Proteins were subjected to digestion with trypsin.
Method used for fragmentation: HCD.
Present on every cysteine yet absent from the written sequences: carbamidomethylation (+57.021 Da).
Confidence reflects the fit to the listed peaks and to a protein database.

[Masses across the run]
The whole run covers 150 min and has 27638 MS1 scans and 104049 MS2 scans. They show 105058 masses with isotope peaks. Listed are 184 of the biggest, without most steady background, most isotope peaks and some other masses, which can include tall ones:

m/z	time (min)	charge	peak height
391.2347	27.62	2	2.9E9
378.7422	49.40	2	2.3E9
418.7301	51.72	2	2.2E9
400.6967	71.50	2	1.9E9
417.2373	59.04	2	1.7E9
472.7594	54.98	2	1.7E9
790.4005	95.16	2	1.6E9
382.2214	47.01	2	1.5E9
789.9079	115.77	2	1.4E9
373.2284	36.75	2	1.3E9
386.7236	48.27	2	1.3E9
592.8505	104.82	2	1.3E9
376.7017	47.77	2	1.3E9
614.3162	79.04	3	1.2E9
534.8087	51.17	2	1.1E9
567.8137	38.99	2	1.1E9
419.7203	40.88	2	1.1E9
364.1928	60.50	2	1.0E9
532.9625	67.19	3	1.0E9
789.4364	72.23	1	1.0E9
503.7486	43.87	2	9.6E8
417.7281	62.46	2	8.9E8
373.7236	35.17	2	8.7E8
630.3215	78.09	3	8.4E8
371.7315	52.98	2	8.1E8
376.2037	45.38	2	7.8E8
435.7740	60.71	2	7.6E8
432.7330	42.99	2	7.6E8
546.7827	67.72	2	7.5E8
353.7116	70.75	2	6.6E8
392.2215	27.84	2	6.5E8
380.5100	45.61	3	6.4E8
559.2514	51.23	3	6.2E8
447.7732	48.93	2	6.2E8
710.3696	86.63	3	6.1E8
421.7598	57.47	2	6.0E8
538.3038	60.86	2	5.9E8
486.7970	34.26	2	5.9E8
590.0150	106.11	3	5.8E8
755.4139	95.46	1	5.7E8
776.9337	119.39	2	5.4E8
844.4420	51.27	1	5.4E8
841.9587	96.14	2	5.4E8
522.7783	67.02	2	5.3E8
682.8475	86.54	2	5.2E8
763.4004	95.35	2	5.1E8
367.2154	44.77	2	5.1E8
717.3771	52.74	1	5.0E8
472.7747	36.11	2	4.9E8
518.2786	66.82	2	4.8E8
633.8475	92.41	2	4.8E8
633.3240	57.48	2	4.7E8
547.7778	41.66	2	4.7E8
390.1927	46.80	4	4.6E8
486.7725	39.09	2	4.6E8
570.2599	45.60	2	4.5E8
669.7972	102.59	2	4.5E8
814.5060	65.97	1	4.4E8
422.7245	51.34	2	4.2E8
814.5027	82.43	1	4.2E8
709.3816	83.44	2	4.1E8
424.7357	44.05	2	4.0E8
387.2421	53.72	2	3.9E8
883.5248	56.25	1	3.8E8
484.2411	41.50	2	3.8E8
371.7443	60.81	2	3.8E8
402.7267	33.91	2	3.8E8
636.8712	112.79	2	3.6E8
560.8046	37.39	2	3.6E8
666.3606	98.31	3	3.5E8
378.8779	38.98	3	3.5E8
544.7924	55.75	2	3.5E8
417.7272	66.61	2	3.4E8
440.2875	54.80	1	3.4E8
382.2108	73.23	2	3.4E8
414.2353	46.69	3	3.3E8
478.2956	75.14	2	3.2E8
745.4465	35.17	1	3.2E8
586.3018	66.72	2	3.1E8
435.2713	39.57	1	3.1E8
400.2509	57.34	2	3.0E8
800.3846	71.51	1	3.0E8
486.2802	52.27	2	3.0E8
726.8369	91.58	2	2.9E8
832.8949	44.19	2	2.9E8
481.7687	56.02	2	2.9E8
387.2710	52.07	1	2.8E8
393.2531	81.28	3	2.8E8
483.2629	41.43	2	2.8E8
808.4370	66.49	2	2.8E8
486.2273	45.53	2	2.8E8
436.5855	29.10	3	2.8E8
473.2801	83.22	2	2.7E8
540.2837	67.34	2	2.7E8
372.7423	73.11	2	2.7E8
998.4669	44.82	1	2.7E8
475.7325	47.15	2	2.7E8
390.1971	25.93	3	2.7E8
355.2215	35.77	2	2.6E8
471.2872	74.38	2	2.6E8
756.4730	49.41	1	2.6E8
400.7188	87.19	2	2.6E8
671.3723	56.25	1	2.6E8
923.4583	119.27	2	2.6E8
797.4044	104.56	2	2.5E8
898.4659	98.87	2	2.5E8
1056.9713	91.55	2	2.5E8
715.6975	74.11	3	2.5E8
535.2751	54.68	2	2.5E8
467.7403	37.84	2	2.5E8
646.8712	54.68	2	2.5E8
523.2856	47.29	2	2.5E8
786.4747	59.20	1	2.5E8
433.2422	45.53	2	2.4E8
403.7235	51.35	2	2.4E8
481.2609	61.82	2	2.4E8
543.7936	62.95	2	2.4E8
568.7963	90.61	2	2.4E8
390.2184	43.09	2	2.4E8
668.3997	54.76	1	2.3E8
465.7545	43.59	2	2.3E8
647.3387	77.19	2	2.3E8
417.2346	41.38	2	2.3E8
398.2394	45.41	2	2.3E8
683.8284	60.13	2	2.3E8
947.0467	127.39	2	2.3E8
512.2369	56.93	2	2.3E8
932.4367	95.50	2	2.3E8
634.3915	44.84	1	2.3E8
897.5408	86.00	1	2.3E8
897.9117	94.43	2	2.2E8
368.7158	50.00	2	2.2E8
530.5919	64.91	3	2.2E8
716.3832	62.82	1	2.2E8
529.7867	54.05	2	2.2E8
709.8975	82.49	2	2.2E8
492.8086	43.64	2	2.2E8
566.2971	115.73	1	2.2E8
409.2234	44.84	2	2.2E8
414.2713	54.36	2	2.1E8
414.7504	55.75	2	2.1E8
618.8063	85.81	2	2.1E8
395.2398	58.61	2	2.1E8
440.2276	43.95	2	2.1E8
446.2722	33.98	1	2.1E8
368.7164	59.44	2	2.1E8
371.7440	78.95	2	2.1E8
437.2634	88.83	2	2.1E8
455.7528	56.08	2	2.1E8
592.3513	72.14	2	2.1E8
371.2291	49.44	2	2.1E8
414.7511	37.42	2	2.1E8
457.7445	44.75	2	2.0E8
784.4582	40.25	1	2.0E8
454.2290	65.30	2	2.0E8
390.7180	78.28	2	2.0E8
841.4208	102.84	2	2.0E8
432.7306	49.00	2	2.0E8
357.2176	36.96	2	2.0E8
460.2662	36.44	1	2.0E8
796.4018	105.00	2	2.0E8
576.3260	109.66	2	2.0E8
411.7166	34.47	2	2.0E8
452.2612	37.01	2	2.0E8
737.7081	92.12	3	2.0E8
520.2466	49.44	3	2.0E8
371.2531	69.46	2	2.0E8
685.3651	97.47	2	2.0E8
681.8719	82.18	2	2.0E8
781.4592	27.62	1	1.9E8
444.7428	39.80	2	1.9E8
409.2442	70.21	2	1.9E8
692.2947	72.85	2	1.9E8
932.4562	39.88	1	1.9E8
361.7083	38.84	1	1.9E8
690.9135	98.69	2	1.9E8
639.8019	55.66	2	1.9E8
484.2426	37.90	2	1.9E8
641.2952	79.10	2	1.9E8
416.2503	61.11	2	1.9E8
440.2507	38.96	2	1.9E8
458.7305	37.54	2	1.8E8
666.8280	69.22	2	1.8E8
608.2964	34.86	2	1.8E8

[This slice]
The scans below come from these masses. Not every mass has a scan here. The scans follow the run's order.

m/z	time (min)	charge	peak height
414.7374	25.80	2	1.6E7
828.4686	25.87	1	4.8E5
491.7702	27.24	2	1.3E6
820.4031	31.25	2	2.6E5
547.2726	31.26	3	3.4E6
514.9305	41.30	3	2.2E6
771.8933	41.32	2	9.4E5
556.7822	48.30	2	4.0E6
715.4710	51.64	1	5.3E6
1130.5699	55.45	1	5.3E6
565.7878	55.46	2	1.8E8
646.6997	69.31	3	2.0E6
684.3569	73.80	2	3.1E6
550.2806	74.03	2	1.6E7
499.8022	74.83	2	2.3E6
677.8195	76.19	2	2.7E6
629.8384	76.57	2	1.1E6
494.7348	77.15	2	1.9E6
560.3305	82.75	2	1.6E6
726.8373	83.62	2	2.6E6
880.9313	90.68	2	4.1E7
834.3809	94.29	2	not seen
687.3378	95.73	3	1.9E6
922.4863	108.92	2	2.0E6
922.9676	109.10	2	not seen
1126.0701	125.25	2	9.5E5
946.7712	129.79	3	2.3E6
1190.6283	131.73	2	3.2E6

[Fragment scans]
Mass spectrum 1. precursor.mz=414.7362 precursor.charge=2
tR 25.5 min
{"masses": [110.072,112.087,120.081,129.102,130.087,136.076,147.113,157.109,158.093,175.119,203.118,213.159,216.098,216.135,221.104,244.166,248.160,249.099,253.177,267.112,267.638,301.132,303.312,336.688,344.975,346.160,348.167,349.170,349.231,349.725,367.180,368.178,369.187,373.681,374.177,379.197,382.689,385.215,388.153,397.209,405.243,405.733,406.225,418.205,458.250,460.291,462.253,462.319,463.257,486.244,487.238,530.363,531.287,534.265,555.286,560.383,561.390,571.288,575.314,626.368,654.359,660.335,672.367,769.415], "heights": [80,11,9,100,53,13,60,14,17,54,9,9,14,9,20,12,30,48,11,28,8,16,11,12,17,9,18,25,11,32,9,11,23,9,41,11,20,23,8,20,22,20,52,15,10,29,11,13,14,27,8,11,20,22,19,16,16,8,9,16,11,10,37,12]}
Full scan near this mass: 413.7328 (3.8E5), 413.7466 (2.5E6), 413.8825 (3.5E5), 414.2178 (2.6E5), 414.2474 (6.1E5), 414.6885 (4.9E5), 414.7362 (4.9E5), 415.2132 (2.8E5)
Peptide candidates:
1. RPDVSVR | 0.99
Peak assignments: 112.09 is imm. R-NH3 | 157.11 is y1-H2O | 158.09 is y1-NH3 | 175.12 is y1 | 336.69 is y6 2+ | 369.19 is b3 | 405.73 is parent-H2O 2+ | 406.23 is parent-NH3 2+ | 460.29 is y4 | 555.29 is b5 | 575.31 is y5 | 654.36 is b6 | 672.37 is y6

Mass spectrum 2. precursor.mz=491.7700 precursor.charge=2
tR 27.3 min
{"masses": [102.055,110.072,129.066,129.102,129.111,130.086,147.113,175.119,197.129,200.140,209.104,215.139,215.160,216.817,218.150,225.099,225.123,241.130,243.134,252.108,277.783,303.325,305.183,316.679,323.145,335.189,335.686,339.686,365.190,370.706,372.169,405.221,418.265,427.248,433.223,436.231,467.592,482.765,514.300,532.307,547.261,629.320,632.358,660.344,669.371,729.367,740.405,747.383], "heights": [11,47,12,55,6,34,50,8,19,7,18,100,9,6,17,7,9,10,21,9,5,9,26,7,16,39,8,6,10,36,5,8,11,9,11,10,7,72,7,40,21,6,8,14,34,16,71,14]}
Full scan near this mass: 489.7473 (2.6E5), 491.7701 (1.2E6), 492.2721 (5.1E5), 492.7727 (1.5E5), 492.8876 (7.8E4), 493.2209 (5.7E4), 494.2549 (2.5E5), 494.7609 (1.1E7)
Peptide candidates:
1. EIAHNISAK | 0.99
Peak assignments: 102.06 is a1 | 110.07 is imm. H | 129.10 is y1-H2O | 130.09 is y1-NH3 | 147.11 is y1 | 200.14 is y2-H2O | 209.10 is int. AH | 215.14 is a2 | 218.15 is y2 | 225.12 is b2-H2O | 243.13 is b2 | 252.11 is int. HN | 305.18 is y3 | 323.15 is int. AHN | 335.19 is y6 2+ | 339.69 is b6 2+ | 365.19 is int. HNI | 370.71 is y7 2+ | 418.27 is y4 | 427.25 is y8 2+ | 433.22 is b4-H2O | 436.23 is int. IAHN | 482.77 is parent-H2O 2+ | 514.30 is y5-H2O | 532.31 is y5 | 547.26 is b5-H2O | 660.34 is b6-H2O | 669.37 is y6 | 740.41 is y7 | 747.38 is b7-H2O

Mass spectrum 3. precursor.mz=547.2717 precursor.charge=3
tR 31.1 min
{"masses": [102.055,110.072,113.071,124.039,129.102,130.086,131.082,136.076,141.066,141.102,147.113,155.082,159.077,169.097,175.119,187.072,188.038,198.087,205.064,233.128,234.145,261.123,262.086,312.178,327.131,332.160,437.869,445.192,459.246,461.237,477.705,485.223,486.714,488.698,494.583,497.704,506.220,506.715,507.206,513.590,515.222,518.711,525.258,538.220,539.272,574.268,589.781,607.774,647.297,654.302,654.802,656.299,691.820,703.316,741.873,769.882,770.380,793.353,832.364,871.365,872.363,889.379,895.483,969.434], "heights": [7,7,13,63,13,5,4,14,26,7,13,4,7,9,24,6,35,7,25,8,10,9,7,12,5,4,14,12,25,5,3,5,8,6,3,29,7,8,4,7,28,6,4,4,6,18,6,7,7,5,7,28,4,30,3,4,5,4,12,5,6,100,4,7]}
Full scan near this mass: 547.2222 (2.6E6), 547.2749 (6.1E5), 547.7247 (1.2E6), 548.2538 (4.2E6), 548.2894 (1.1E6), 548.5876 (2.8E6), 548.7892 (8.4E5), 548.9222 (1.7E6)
Peptide candidates:
1. TGGHRPQISDEEVSK | 0.99
Peak assignments: 102.06 is imm. E | 110.07 is imm. H | 129.10 is y1-H2O | 130.09 is y1-NH3 | 131.08 is a2 | 141.07 is b2-H2O | 147.11 is y1 | 159.08 is b2 | 198.09 is b3-H2O | 234.15 is y2 | 494.58 is y13 3+ | 513.59 is y14 3+ | 525.26 is b10 2+ | 574.27 is y5-NH3 | 589.78 is b11 2+ | 654.30 is b12 2+ | 654.80 is b12 2+ M+1 | 769.88 is y14 2+ | 770.38 is y14 2+ M+1 | 793.35 is y7

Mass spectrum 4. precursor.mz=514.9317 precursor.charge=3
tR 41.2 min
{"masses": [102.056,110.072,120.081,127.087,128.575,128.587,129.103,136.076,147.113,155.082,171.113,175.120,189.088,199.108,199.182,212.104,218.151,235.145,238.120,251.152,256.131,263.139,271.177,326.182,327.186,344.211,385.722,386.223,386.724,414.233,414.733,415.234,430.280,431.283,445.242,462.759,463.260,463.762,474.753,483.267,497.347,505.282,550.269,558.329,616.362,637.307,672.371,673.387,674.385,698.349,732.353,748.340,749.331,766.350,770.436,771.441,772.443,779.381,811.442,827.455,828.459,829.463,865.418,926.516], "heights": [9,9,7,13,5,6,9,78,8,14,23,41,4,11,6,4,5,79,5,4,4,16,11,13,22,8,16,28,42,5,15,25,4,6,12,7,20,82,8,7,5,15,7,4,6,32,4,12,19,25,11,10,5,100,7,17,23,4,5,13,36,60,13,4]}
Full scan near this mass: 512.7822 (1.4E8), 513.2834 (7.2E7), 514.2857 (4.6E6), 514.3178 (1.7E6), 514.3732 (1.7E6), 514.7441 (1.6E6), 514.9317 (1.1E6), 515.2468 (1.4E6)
Peptide candidates:
1. RPVDTEISEAPSNK | 0.90
Peak assignments: 102.06 is imm. E | 129.10 is y1-H2O | 147.11 is y1 | 445.24 is y4 | 698.35 is b6 | 732.35 is y7

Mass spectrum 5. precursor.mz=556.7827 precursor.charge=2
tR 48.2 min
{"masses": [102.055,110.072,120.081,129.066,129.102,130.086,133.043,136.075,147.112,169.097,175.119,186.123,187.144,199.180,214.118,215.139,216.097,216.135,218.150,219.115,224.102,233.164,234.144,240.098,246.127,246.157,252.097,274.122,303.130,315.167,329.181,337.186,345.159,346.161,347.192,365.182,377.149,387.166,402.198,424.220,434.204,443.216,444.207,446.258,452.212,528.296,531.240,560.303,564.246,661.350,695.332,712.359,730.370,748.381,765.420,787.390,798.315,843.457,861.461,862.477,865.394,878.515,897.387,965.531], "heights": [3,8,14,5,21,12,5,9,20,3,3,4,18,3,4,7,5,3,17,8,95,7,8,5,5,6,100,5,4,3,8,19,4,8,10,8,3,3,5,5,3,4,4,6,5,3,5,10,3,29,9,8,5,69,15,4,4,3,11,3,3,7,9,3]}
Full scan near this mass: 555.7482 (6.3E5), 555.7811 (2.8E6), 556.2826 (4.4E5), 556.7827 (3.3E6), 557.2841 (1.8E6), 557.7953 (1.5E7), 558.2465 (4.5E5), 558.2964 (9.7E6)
Peptide candidates:
1. D[Dehydrated]GPLSTNVEAK | 0.85
Peak assignments: 102.06 is imm. E | 129.10 is y1-H2O | 130.09 is y1-NH3 | 147.11 is y1 | 186.12 is int. NV-CO | 214.12 is int. NV | 216.10 is int. TN | 218.15 is y2 | 224.10 is a3 | 252.10 is b3 | 303.13 is int. STN | 315.17 is int. TNV | 329.18 is y3-H2O | 337.19 is a4 | 347.19 is y3 | 365.18 is b4 | 402.20 is int. STNV | 424.22 is a5 | 434.20 is b5-H2O | 444.21 is int. TNVE | 446.26 is y4 | 452.21 is b5 | 560.30 is y5 | 661.35 is y6 | 730.37 is y7-H2O | 748.38 is y7 | 843.46 is y8-H2O | 861.46 is y8

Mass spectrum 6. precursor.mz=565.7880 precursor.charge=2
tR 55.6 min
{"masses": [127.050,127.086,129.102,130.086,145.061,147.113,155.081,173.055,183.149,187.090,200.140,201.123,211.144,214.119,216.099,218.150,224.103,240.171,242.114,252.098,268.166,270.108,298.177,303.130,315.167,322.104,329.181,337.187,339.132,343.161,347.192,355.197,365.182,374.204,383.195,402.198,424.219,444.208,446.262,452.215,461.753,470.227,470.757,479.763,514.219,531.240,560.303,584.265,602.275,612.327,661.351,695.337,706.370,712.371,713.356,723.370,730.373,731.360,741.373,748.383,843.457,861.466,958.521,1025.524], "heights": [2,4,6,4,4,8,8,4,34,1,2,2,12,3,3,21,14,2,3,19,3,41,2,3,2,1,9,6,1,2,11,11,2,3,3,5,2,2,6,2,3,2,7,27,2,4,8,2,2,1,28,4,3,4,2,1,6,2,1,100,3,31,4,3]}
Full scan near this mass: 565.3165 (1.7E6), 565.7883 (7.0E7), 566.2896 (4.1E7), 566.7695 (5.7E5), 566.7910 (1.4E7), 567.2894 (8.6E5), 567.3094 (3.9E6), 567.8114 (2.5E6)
Relative to scan 5, the neutral mass is about 18.01 Da heavier. Shared peaks include that scan's y1, y2, y3, y4, y5, y6, y7 and y8. Moved by the same mass: scan 5's b3 to 270.11, b4 to 383.20, b5 to 470.23.
Peptide candidates:
1. DGPLSTNVEAK | 0.99
Peak assignments: 127.09 is int. GP-CO | 129.10 is y1-H2O | 130.09 is y1-NH3 | 145.06 is a2 | 147.11 is y1 | 155.08 is int. GP | 173.06 is b2 | 183.15 is int. PL-CO | 200.14 is y2-H2O | 201.12 is y2-NH3 | 211.14 is int. PL | 214.12 is int. NV | 216.10 is int. TN | 218.15 is y2 | 242.11 is a3 | 252.10 is b3-H2O | 268.17 is int. GPL | 270.11 is b3 | 298.18 is int. PLS | 303.13 is int. STN | 315.17 is int. TNV | 329.18 is y3-H2O | 343.16 is int. NVE | 347.19 is y3 | 355.20 is a4 | 365.18 is b4-H2O | 383.20 is b4 | 402.20 is int. STNV | 444.21 is int. TNVE | 446.26 is y4 | 452.22 is b5-H2O | 470.23 is b5 | 470.76 is y9-H2O 2+ | 479.76 is y9 2+ | 560.30 is y5 | 661.35 is y6 | 730.37 is y7-H2O | 731.36 is y7-NH3 | 748.38 is y7 | 843.46 is y8-H2O | 861.47 is y8 | 958.52 is y9

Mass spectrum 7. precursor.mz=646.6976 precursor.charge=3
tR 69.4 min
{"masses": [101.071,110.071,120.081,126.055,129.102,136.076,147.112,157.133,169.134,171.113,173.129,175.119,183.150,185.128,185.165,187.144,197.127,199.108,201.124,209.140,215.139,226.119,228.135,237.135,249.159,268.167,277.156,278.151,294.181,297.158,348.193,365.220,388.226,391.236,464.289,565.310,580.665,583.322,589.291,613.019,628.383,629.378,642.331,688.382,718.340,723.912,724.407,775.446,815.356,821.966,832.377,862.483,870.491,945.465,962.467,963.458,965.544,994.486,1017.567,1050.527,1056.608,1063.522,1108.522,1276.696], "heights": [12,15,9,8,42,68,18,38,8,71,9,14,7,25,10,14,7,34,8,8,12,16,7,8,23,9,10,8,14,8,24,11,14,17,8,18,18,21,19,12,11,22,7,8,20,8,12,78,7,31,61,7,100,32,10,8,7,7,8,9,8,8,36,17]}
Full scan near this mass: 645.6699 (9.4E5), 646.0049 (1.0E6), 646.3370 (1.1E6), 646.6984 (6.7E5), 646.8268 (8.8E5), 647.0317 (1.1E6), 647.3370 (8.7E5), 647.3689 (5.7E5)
Peptide candidates:
1. TPPPVAVSTANKPIYINR | 0.99
Peak assignments: 136.08 is imm. Y | 171.11 is a2 | 175.12 is y1 | 199.11 is b2 | 268.17 is a3 | 278.15 is b3-H2O | 294.18 is int. PPV | 365.22 is int. PPVA | 388.23 is y6 2+ | 391.24 is int. PPPV | 464.29 is int. PPVAV | 565.31 is y4 | 580.67 is y16 3+ | 613.02 is y17 3+ | 688.38 is y12 2+ | 723.91 is y13 2+ | 775.45 is y6 | 821.97 is y15 2+ | 870.49 is y16 2+ | 1276.70 is y11

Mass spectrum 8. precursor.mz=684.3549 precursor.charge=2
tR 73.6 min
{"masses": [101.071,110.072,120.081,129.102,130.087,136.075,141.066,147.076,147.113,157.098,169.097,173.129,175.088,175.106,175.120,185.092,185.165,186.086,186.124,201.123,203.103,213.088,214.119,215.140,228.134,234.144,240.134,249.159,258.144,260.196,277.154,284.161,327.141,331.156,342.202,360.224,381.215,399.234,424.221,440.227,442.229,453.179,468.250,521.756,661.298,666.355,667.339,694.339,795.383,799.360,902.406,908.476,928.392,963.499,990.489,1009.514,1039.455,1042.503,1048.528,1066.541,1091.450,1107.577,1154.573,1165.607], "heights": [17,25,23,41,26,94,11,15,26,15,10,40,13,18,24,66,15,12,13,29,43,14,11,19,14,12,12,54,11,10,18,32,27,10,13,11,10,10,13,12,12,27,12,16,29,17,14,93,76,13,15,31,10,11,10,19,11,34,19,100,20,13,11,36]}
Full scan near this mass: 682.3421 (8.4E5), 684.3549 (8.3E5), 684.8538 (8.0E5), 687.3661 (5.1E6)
Peptide candidates:
1. TTVGTITPESFSK | 0.99
Peak assignments: 120.08 is imm. F | 129.10 is y1-H2O | 130.09 is y1-NH3 | 147.11 is y1 | 157.10 is int. VG | 173.13 is int. TV-CO | 175.11 is a2 | 185.09 is b2-H2O | 201.12 is int. TV | 203.10 is b2 | 215.14 is int. TI | 234.14 is y2 | 240.13 is int. TVG-H2O | 258.14 is int. TVG | 284.16 is b3-H2O | 381.22 is y3 | 442.23 is b5-H2O | 468.25 is y4 | 694.34 is y6 | 795.38 is y7 | 908.48 is y8 | 1009.51 is y9 | 1048.53 is y10-H2O | 1066.54 is y10 | 1165.61 is y11

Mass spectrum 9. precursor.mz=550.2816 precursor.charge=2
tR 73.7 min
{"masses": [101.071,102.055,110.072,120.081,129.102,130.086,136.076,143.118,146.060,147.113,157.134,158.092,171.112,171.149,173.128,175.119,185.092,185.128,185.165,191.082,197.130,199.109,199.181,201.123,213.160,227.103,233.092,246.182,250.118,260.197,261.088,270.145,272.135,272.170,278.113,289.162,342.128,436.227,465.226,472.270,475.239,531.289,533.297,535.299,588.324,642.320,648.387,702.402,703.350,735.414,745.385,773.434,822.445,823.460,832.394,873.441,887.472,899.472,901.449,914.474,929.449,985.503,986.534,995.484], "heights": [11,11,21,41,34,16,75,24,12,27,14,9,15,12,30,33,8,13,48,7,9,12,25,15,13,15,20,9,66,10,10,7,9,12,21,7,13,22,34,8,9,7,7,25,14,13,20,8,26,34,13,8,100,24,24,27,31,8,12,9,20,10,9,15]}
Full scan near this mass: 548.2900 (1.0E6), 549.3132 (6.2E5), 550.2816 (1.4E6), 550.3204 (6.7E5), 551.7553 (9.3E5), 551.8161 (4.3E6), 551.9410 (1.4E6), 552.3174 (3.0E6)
Peptide candidates:
1. NYSSLVFNR | 0.99
Peak assignments: 120.08 is imm. F | 136.08 is imm. Y | 158.09 is y1-NH3 | 175.12 is y1 | 250.12 is a2 | 261.09 is b2-NH3 | 272.14 is y2-NH3 | 278.11 is b2 | 289.16 is y2 | 436.23 is y3 | 535.30 is y4 | 648.39 is y5 | 735.41 is y6 | 822.45 is y7 | 985.50 is y8

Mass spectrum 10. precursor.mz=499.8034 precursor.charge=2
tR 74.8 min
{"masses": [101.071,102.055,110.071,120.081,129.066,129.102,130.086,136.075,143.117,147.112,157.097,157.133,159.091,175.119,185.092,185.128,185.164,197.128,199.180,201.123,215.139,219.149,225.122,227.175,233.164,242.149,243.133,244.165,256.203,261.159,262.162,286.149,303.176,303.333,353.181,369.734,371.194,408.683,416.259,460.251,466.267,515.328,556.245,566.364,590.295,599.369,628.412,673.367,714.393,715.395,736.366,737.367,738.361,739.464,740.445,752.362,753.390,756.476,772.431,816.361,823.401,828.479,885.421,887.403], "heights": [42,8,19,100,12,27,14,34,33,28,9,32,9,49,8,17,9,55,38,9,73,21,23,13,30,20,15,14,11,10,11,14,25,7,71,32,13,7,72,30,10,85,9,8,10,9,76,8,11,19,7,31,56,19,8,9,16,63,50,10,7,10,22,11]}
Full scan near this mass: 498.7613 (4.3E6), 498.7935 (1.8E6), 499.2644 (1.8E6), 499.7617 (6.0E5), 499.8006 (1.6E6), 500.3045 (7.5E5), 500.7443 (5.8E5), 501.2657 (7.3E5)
Peptide candidates:
1. EIQLVIQR | 0.95
Peak assignments: 101.07 is imm. Q | 102.06 is a1 | 175.12 is y1 | 215.14 is a2 | 225.12 is b2-H2O | 243.13 is b2 | 286.15 is y2-NH3 | 303.18 is y2 | 353.18 is b3-H2O | 371.19 is b3 | 416.26 is y3 | 466.27 is b4-H2O | 515.33 is y4 | 628.41 is y5 | 756.48 is y6

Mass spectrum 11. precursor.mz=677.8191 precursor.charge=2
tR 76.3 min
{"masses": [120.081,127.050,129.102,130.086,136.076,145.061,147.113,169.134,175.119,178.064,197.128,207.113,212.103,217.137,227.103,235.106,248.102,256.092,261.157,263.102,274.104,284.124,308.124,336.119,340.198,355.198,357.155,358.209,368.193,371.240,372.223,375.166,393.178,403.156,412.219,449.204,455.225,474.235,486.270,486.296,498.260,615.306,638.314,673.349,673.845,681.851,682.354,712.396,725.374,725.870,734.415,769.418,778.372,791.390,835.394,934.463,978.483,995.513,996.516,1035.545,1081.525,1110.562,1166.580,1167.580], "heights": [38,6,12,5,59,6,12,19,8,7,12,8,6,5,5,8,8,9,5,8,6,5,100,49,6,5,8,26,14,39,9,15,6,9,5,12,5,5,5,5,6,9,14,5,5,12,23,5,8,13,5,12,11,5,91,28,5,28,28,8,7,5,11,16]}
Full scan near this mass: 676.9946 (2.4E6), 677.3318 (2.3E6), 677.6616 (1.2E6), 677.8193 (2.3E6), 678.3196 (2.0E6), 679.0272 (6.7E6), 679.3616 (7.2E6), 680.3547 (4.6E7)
Peptide candidates:
1. EGSFVGYEDPVR | 0.99
Peak assignments: 120.08 is imm. F | 136.08 is imm. Y | 175.12 is y1 | 256.09 is b3-H2O | 274.10 is b3 | 371.24 is y3 | 403.16 is b4-H2O | 449.20 is int. VGYE | 486.27 is y4 | 615.31 is y5 | 778.37 is y6 | 835.39 is y7 | 934.46 is y8 | 1081.53 is y9

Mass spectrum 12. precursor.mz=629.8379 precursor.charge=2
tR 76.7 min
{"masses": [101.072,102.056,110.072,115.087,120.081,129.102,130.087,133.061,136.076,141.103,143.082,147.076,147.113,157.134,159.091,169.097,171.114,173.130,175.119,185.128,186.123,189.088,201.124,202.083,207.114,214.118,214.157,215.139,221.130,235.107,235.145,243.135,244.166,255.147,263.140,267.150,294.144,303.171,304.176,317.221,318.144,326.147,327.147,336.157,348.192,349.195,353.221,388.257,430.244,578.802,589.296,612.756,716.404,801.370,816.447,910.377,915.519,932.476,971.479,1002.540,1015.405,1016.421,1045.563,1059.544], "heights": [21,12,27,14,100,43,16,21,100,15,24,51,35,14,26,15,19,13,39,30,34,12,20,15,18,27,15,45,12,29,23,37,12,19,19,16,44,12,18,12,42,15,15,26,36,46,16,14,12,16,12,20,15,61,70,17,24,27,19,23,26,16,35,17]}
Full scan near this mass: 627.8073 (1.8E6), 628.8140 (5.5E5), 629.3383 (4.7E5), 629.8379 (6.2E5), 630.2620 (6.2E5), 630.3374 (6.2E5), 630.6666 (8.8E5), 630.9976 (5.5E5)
Peptide candidates:
1. AANSVDEALAAVK | 0.90
Peak assignments: 102.06 is imm. E | 115.09 is a2 | 129.10 is y1-H2O | 130.09 is y1-NH3 | 143.08 is b2 | 147.11 is y1 | 317.22 is y3 | 326.15 is b4-H2O | 388.26 is y4 | 816.45 is y8 | 915.52 is y9 | 1002.54 is y10

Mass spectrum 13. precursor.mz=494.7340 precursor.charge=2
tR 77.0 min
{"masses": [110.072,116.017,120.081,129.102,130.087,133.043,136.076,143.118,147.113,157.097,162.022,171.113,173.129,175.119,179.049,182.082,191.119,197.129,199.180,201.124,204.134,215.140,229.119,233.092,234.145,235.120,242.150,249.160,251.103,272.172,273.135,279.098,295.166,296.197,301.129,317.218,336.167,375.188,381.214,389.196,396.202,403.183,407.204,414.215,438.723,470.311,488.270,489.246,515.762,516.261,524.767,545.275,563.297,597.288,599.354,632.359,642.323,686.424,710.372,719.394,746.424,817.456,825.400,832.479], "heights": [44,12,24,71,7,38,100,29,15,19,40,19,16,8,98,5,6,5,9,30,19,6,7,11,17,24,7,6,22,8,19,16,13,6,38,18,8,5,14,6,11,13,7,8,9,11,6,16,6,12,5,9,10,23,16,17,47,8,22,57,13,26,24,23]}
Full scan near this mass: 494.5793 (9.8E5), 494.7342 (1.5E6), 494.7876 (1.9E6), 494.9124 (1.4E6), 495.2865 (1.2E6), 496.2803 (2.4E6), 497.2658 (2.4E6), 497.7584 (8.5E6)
Peptide candidates:
1. YDITDFSK | 0.99
Peak assignments: 120.08 is imm. F | 129.10 is y1-H2O | 130.09 is y1-NH3 | 136.08 is imm. Y | 147.11 is y1 | 234.15 is y2 | 251.10 is a2 | 279.10 is b2 | 381.21 is y3 | 597.29 is y5 | 710.37 is y6 | 825.40 is y7

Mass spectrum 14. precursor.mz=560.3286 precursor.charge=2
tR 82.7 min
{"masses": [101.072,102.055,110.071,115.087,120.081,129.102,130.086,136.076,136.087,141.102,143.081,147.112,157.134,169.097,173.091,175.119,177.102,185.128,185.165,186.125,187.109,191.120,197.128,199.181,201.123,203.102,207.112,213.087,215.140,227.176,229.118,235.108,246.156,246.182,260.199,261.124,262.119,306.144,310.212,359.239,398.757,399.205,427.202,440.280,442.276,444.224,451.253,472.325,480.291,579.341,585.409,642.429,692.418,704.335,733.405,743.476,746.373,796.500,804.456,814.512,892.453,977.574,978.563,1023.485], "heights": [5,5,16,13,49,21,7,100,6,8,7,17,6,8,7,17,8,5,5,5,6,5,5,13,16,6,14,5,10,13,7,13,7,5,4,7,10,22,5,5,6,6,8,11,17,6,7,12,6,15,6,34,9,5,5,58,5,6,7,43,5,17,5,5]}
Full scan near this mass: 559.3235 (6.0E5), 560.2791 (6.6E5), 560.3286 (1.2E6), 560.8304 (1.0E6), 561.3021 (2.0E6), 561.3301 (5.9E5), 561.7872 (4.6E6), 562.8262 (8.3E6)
Peptide candidates:
1. AAYATGLLIAR | 0.99
Peak assignments: 115.09 is a2 | 136.08 is imm. Y | 143.08 is b2 | 157.13 is int. IA-CO | 173.09 is int. AT | 175.12 is y1 | 185.13 is int. IA | 199.18 is int. LL-CO | 207.11 is int. AY-CO | 227.18 is int. LL | 235.11 is int. AY | 246.16 is y2 | 306.14 is b3 | 359.24 is y3 | 398.76 is y8-H2O 2+ | 472.33 is y4 | 480.29 is y9-H2O 2+ | 585.41 is y5 | 642.43 is y6 | 743.48 is y7 | 796.50 is y8-H2O | 814.51 is y8 | 977.57 is y9

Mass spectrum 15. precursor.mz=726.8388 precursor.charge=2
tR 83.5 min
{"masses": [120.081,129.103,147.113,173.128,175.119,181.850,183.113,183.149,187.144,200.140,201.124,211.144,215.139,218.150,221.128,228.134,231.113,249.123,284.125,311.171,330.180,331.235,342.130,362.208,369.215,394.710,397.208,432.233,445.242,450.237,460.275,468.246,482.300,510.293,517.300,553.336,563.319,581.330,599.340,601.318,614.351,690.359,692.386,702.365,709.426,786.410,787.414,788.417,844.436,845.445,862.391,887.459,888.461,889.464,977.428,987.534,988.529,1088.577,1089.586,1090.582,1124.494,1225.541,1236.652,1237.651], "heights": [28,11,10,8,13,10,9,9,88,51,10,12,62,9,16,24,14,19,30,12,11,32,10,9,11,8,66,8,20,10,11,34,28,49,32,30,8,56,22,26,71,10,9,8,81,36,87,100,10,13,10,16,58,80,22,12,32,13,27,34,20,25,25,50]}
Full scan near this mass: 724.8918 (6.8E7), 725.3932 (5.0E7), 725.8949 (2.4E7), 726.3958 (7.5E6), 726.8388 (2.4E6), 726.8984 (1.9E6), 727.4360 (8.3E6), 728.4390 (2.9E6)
Peptide candidates:
1. NLTFDCTPEDLK | 0.90
Peak assignments: 120.08 is imm. F | 129.10 is y1-H2O | 147.11 is y1 | 200.14 is a2 | 228.13 is b2 | 311.17 is b3-H2O | 601.32 is y5 | 702.37 is y6 | 862.39 is y7 | 977.43 is y8 | 1124.49 is y9 | 1225.54 is y10

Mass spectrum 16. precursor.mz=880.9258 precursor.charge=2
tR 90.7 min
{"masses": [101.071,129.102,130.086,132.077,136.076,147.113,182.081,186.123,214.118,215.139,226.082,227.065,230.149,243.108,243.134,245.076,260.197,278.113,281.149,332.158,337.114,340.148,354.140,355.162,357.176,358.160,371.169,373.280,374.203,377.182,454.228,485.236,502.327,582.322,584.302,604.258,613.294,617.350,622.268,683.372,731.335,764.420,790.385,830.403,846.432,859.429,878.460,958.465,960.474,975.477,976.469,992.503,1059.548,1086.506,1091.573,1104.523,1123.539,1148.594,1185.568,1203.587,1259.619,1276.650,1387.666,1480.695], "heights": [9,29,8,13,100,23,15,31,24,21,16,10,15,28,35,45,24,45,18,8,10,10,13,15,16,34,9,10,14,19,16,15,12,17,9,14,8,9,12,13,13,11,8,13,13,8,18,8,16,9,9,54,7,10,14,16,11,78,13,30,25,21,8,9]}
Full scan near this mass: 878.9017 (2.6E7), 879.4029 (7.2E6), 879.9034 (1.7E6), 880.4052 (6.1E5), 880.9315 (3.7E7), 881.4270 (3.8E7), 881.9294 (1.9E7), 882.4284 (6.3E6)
Peptide candidates:
1. EDLYTKPEQVYNVY | 0.99
Peak assignments: 101.07 is imm. Q | 136.08 is imm. Y | 182.08 is y1 | 227.07 is b2-H2O | 245.08 is b2 | 281.15 is y2 | 340.15 is b3-H2O | 355.16 is int. PEQ | 357.18 is int. EQV | 358.16 is b3 | 377.18 is y3-H2O | 454.23 is int. PEQV | 604.26 is b5-H2O | 622.27 is b5 | 731.34 is int. PEQVYN | 790.39 is b13 2+ | 976.47 is b8 | 1086.51 is b9-H2O | 1104.52 is b9 | 1185.57 is b10-H2O | 1203.59 is b10 | 1480.70 is b12

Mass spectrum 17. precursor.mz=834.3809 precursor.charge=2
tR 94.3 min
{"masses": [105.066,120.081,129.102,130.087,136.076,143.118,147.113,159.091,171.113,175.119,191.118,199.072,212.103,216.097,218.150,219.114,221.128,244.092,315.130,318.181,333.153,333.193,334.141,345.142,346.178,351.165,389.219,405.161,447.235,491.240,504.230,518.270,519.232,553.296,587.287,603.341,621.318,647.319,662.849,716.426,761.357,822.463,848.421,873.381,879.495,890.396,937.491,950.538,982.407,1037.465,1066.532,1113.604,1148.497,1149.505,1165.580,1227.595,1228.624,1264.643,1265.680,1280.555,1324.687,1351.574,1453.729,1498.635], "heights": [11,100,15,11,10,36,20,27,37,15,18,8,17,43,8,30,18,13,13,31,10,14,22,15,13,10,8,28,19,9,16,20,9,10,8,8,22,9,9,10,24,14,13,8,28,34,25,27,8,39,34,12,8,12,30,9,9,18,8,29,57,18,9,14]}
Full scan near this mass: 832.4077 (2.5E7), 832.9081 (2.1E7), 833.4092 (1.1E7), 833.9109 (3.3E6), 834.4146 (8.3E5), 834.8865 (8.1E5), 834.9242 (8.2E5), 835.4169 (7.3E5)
Peptide candidates: unknown

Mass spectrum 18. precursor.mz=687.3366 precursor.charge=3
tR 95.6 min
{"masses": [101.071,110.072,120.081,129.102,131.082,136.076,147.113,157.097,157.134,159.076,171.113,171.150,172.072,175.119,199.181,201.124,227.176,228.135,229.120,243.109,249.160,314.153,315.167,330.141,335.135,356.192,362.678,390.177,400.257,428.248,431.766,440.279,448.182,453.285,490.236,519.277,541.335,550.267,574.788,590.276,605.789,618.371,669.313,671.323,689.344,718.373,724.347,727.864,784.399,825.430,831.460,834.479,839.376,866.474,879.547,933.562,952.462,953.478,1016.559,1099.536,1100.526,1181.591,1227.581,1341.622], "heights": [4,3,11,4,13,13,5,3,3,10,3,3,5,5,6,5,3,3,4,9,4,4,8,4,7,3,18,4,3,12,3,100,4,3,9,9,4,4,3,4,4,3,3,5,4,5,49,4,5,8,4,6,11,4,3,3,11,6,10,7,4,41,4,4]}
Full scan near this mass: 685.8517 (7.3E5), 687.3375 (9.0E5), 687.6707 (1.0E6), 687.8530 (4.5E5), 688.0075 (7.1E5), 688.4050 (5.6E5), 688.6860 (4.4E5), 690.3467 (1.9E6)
Peptide candidates:
1. SANGYLLNQFLDPHSNNR | 0.99
Peak assignments: 101.07 is imm. Q | 110.07 is imm. H | 120.08 is imm. F | 131.08 is a2 | 136.08 is imm. Y | 159.08 is b2 | 175.12 is y1 | 243.11 is int. ANG | 314.15 is y5 2+ | 330.14 is b4 | 335.14 is int. NGY | 356.19 is int. LNQ | 362.68 is y6 2+ | 390.18 is int. NQF | 490.24 is y4 | 550.27 is y9 2+ | 605.79 is y10-NH3 2+ | 671.32 is y11 2+ | 724.35 is y6 | 727.86 is y12 2+ | 784.40 is y13 2+ | 839.38 is y7 | 952.46 is y8 | 1099.54 is y9 | 1227.58 is y10 | 1341.62 is y11

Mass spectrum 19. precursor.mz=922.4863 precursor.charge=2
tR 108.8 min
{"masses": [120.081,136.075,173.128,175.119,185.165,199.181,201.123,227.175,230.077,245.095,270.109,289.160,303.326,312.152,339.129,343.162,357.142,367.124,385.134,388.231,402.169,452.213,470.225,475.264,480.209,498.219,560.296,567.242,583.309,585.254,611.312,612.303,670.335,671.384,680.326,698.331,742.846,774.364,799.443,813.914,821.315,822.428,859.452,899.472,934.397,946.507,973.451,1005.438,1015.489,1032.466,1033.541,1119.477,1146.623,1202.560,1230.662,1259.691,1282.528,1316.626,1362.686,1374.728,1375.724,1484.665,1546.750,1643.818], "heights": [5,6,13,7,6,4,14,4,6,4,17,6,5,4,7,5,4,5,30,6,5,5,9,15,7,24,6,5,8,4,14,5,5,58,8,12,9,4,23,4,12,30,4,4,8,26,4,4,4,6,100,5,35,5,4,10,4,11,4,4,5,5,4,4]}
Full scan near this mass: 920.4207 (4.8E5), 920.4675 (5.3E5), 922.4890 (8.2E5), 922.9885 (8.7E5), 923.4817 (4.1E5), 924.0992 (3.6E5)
Peptide candidates:
1. LSPGDDLISFQPVSVNR | 0.99
Peak assignments: 120.08 is imm. F | 173.13 is a2 | 175.12 is y1 | 199.18 is int. LI-CO | 201.12 is b2 | 227.18 is int. LI | 270.11 is int. PGD | 289.16 is y2 | 357.14 is int. SPGD | 385.13 is int. PGDD | 388.23 is y3 | 452.21 is b5-H2O | 470.23 is b5 | 475.26 is y4 | 498.22 is int. PGDDL | 567.24 is b6-H2O | 585.25 is b6 | 670.34 is a7 | 671.38 is y6 | 680.33 is b7-H2O | 698.33 is b7 | 799.44 is y7 | 813.91 is y15-NH3 2+ | 822.43 is y15 2+ | 946.51 is y8 | 1033.54 is y9 | 1146.62 is y10 | 1259.69 is y11 | 1374.73 is y12 | 1375.72 is y12 M+1 | 1643.82 is y15

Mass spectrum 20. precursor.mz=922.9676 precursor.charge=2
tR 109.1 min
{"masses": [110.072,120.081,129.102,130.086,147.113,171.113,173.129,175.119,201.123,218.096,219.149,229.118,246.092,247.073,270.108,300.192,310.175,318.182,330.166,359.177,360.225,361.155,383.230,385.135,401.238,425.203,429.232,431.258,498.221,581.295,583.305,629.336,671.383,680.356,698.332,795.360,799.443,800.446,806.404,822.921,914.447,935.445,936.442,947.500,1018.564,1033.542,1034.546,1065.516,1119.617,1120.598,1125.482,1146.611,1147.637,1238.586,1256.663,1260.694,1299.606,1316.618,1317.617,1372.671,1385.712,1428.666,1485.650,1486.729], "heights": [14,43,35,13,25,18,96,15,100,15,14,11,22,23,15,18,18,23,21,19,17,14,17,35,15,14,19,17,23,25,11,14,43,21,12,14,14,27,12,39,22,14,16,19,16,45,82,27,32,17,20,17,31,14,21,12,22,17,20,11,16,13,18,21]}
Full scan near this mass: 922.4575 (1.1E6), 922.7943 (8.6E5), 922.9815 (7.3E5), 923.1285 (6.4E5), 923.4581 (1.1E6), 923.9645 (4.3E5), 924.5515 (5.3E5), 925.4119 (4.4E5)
Peptide candidates: no reliable match

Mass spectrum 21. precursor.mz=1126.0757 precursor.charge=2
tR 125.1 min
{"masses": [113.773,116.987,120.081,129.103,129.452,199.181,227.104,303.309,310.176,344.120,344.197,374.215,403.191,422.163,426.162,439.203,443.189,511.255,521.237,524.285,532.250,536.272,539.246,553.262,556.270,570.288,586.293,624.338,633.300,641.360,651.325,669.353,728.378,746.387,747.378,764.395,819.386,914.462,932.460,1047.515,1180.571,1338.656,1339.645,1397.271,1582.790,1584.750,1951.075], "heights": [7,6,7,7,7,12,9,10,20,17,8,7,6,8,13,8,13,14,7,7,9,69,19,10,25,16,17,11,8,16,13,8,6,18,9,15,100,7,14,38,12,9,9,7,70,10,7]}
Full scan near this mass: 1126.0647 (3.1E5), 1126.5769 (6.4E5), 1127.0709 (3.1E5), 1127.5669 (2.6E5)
Peptide candidates:
1. LIGGNDVPFGTFTLPADPEYK | 0.90
Peak assignments: 120.08 is imm. F | 129.10 is y1-H2O | 199.18 is a2 | 227.10 is int. PE | 310.18 is y2 | 344.12 is int. GGND | 344.20 is int. VPF | 536.27 is y4 | 553.26 is b6-NH3 | 570.29 is b6 | 641.36 is a7 | 669.35 is b7 | 819.39 is y7 | 914.46 is y8-H2O | 932.46 is y8 | 1180.57 is y10 | 1338.66 is y12 | 1582.79 is y14

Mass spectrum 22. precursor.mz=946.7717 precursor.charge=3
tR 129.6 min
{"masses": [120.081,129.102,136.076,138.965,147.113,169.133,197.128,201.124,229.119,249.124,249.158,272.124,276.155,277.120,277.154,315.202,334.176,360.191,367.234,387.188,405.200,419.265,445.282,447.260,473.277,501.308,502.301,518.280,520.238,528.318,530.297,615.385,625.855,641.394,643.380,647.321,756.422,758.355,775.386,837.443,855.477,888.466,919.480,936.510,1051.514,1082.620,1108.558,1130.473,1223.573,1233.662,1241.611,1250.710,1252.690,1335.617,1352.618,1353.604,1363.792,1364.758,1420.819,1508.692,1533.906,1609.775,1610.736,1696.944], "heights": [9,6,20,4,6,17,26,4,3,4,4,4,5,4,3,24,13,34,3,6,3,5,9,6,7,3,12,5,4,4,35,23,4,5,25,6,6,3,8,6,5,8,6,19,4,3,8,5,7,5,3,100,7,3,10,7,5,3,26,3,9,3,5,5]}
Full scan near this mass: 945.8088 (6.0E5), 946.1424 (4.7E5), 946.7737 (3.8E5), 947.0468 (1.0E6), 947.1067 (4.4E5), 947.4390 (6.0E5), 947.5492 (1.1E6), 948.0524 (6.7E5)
Peptide candidates:
1. FEDGVFTGNYVTGVEDGYIQELEEK | 0.99
Peak assignments: 120.08 is imm. F | 129.10 is y1-H2O | 136.08 is imm. Y | 147.11 is y1 | 249.12 is a2 | 272.12 is int. DGV | 276.16 is y2 | 277.12 is b2 | 334.18 is int. GYI | 387.19 is y3-H2O | 405.20 is y3 | 518.28 is y4 | 647.32 is y5 | 758.36 is y6-NH3 | 775.39 is y6 | 888.47 is y7 | 1051.51 is y8 | 1108.56 is y9 | 1130.47 is b10 | 1223.57 is y10 | 1335.62 is y11-NH3 | 1352.62 is y11 | 1508.69 is y13 | 1609.78 is y14

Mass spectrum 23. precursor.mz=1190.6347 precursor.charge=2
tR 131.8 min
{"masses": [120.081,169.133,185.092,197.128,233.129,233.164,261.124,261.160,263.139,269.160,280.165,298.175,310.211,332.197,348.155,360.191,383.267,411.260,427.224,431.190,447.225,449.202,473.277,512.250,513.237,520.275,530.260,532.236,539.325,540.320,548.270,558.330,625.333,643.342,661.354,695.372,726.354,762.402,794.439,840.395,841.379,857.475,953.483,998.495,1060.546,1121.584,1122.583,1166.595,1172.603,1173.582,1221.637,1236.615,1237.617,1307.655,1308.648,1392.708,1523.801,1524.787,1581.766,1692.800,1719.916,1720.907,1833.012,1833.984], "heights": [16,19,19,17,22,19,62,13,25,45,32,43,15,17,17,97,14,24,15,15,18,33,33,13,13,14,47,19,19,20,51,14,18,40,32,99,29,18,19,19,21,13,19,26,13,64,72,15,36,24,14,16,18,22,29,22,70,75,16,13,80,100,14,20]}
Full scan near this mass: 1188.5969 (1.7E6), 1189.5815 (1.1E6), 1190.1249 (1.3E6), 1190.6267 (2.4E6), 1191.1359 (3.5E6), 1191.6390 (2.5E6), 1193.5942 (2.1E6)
Peptide candidates:
1. TSPYVLPVPFLNVLNGGSHAGGAL | 0.90
Peak assignments: 120.08 is imm. F | 310.21 is int. VLP | 348.16 is int. SPY | 360.19 is int. PYV | 431.19 is b4-H2O | 447.23 is int. SPYV | 449.20 is b4 | 473.28 is int. PYVL | 520.28 is a5 | 530.26 is b5-H2O | 548.27 is b5 | 643.34 is b6-H2O | 661.35 is b6 | 726.35 is y9 | 762.40 is y16 2+ | 840.40 is y10 | 857.48 is b8 | 953.48 is y11 | 1166.60 is y13 | 1523.80 is y16 | 1719.92 is y18 | 1720.91 is y18 M+1 | 1833.01 is y19

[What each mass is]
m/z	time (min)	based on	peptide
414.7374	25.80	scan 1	RPDVSVR
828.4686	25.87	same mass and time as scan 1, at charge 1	RPDVSVR
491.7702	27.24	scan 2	EIAHNISAK
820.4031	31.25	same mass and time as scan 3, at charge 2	TGGHRPQISDEEVSK
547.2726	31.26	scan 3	TGGHRPQISDEEVSK
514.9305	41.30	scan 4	RPVDTEISEAPSNK
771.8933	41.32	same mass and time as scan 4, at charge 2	RPVDTEISEAPSNK
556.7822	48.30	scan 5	D[Dehydrated]GPLSTNVEAK
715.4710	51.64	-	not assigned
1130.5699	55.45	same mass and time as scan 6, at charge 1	DGPLSTNVEAK
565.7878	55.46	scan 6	DGPLSTNVEAK
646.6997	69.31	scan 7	TPPPVAVSTANKPIYINR
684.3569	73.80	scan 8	TTVGTITPESFSK
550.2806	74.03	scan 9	NYSSLVFNR
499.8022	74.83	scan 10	EIQLVIQR
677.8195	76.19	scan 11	EGSFVGYEDPVR
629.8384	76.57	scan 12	AANSVDEALAAVK
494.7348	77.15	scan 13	YDITDFSK
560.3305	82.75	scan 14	AAYATGLLIAR
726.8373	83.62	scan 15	NLTFDCTPEDLK
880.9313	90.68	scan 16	EDLYTKPEQVYNVY
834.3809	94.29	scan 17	not assigned
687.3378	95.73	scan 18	SANGYLLNQFLDPHSNNR
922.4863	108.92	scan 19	LSPGDDLISFQPVSVNR
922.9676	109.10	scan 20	not assigned
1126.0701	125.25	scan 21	LIGGNDVPFGTFTLPADPEYK
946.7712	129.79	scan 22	FEDGVFTGNYVTGVEDGYIQELEEK
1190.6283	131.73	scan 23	TSPYVLPVPFLNVLNGGSHAGGAL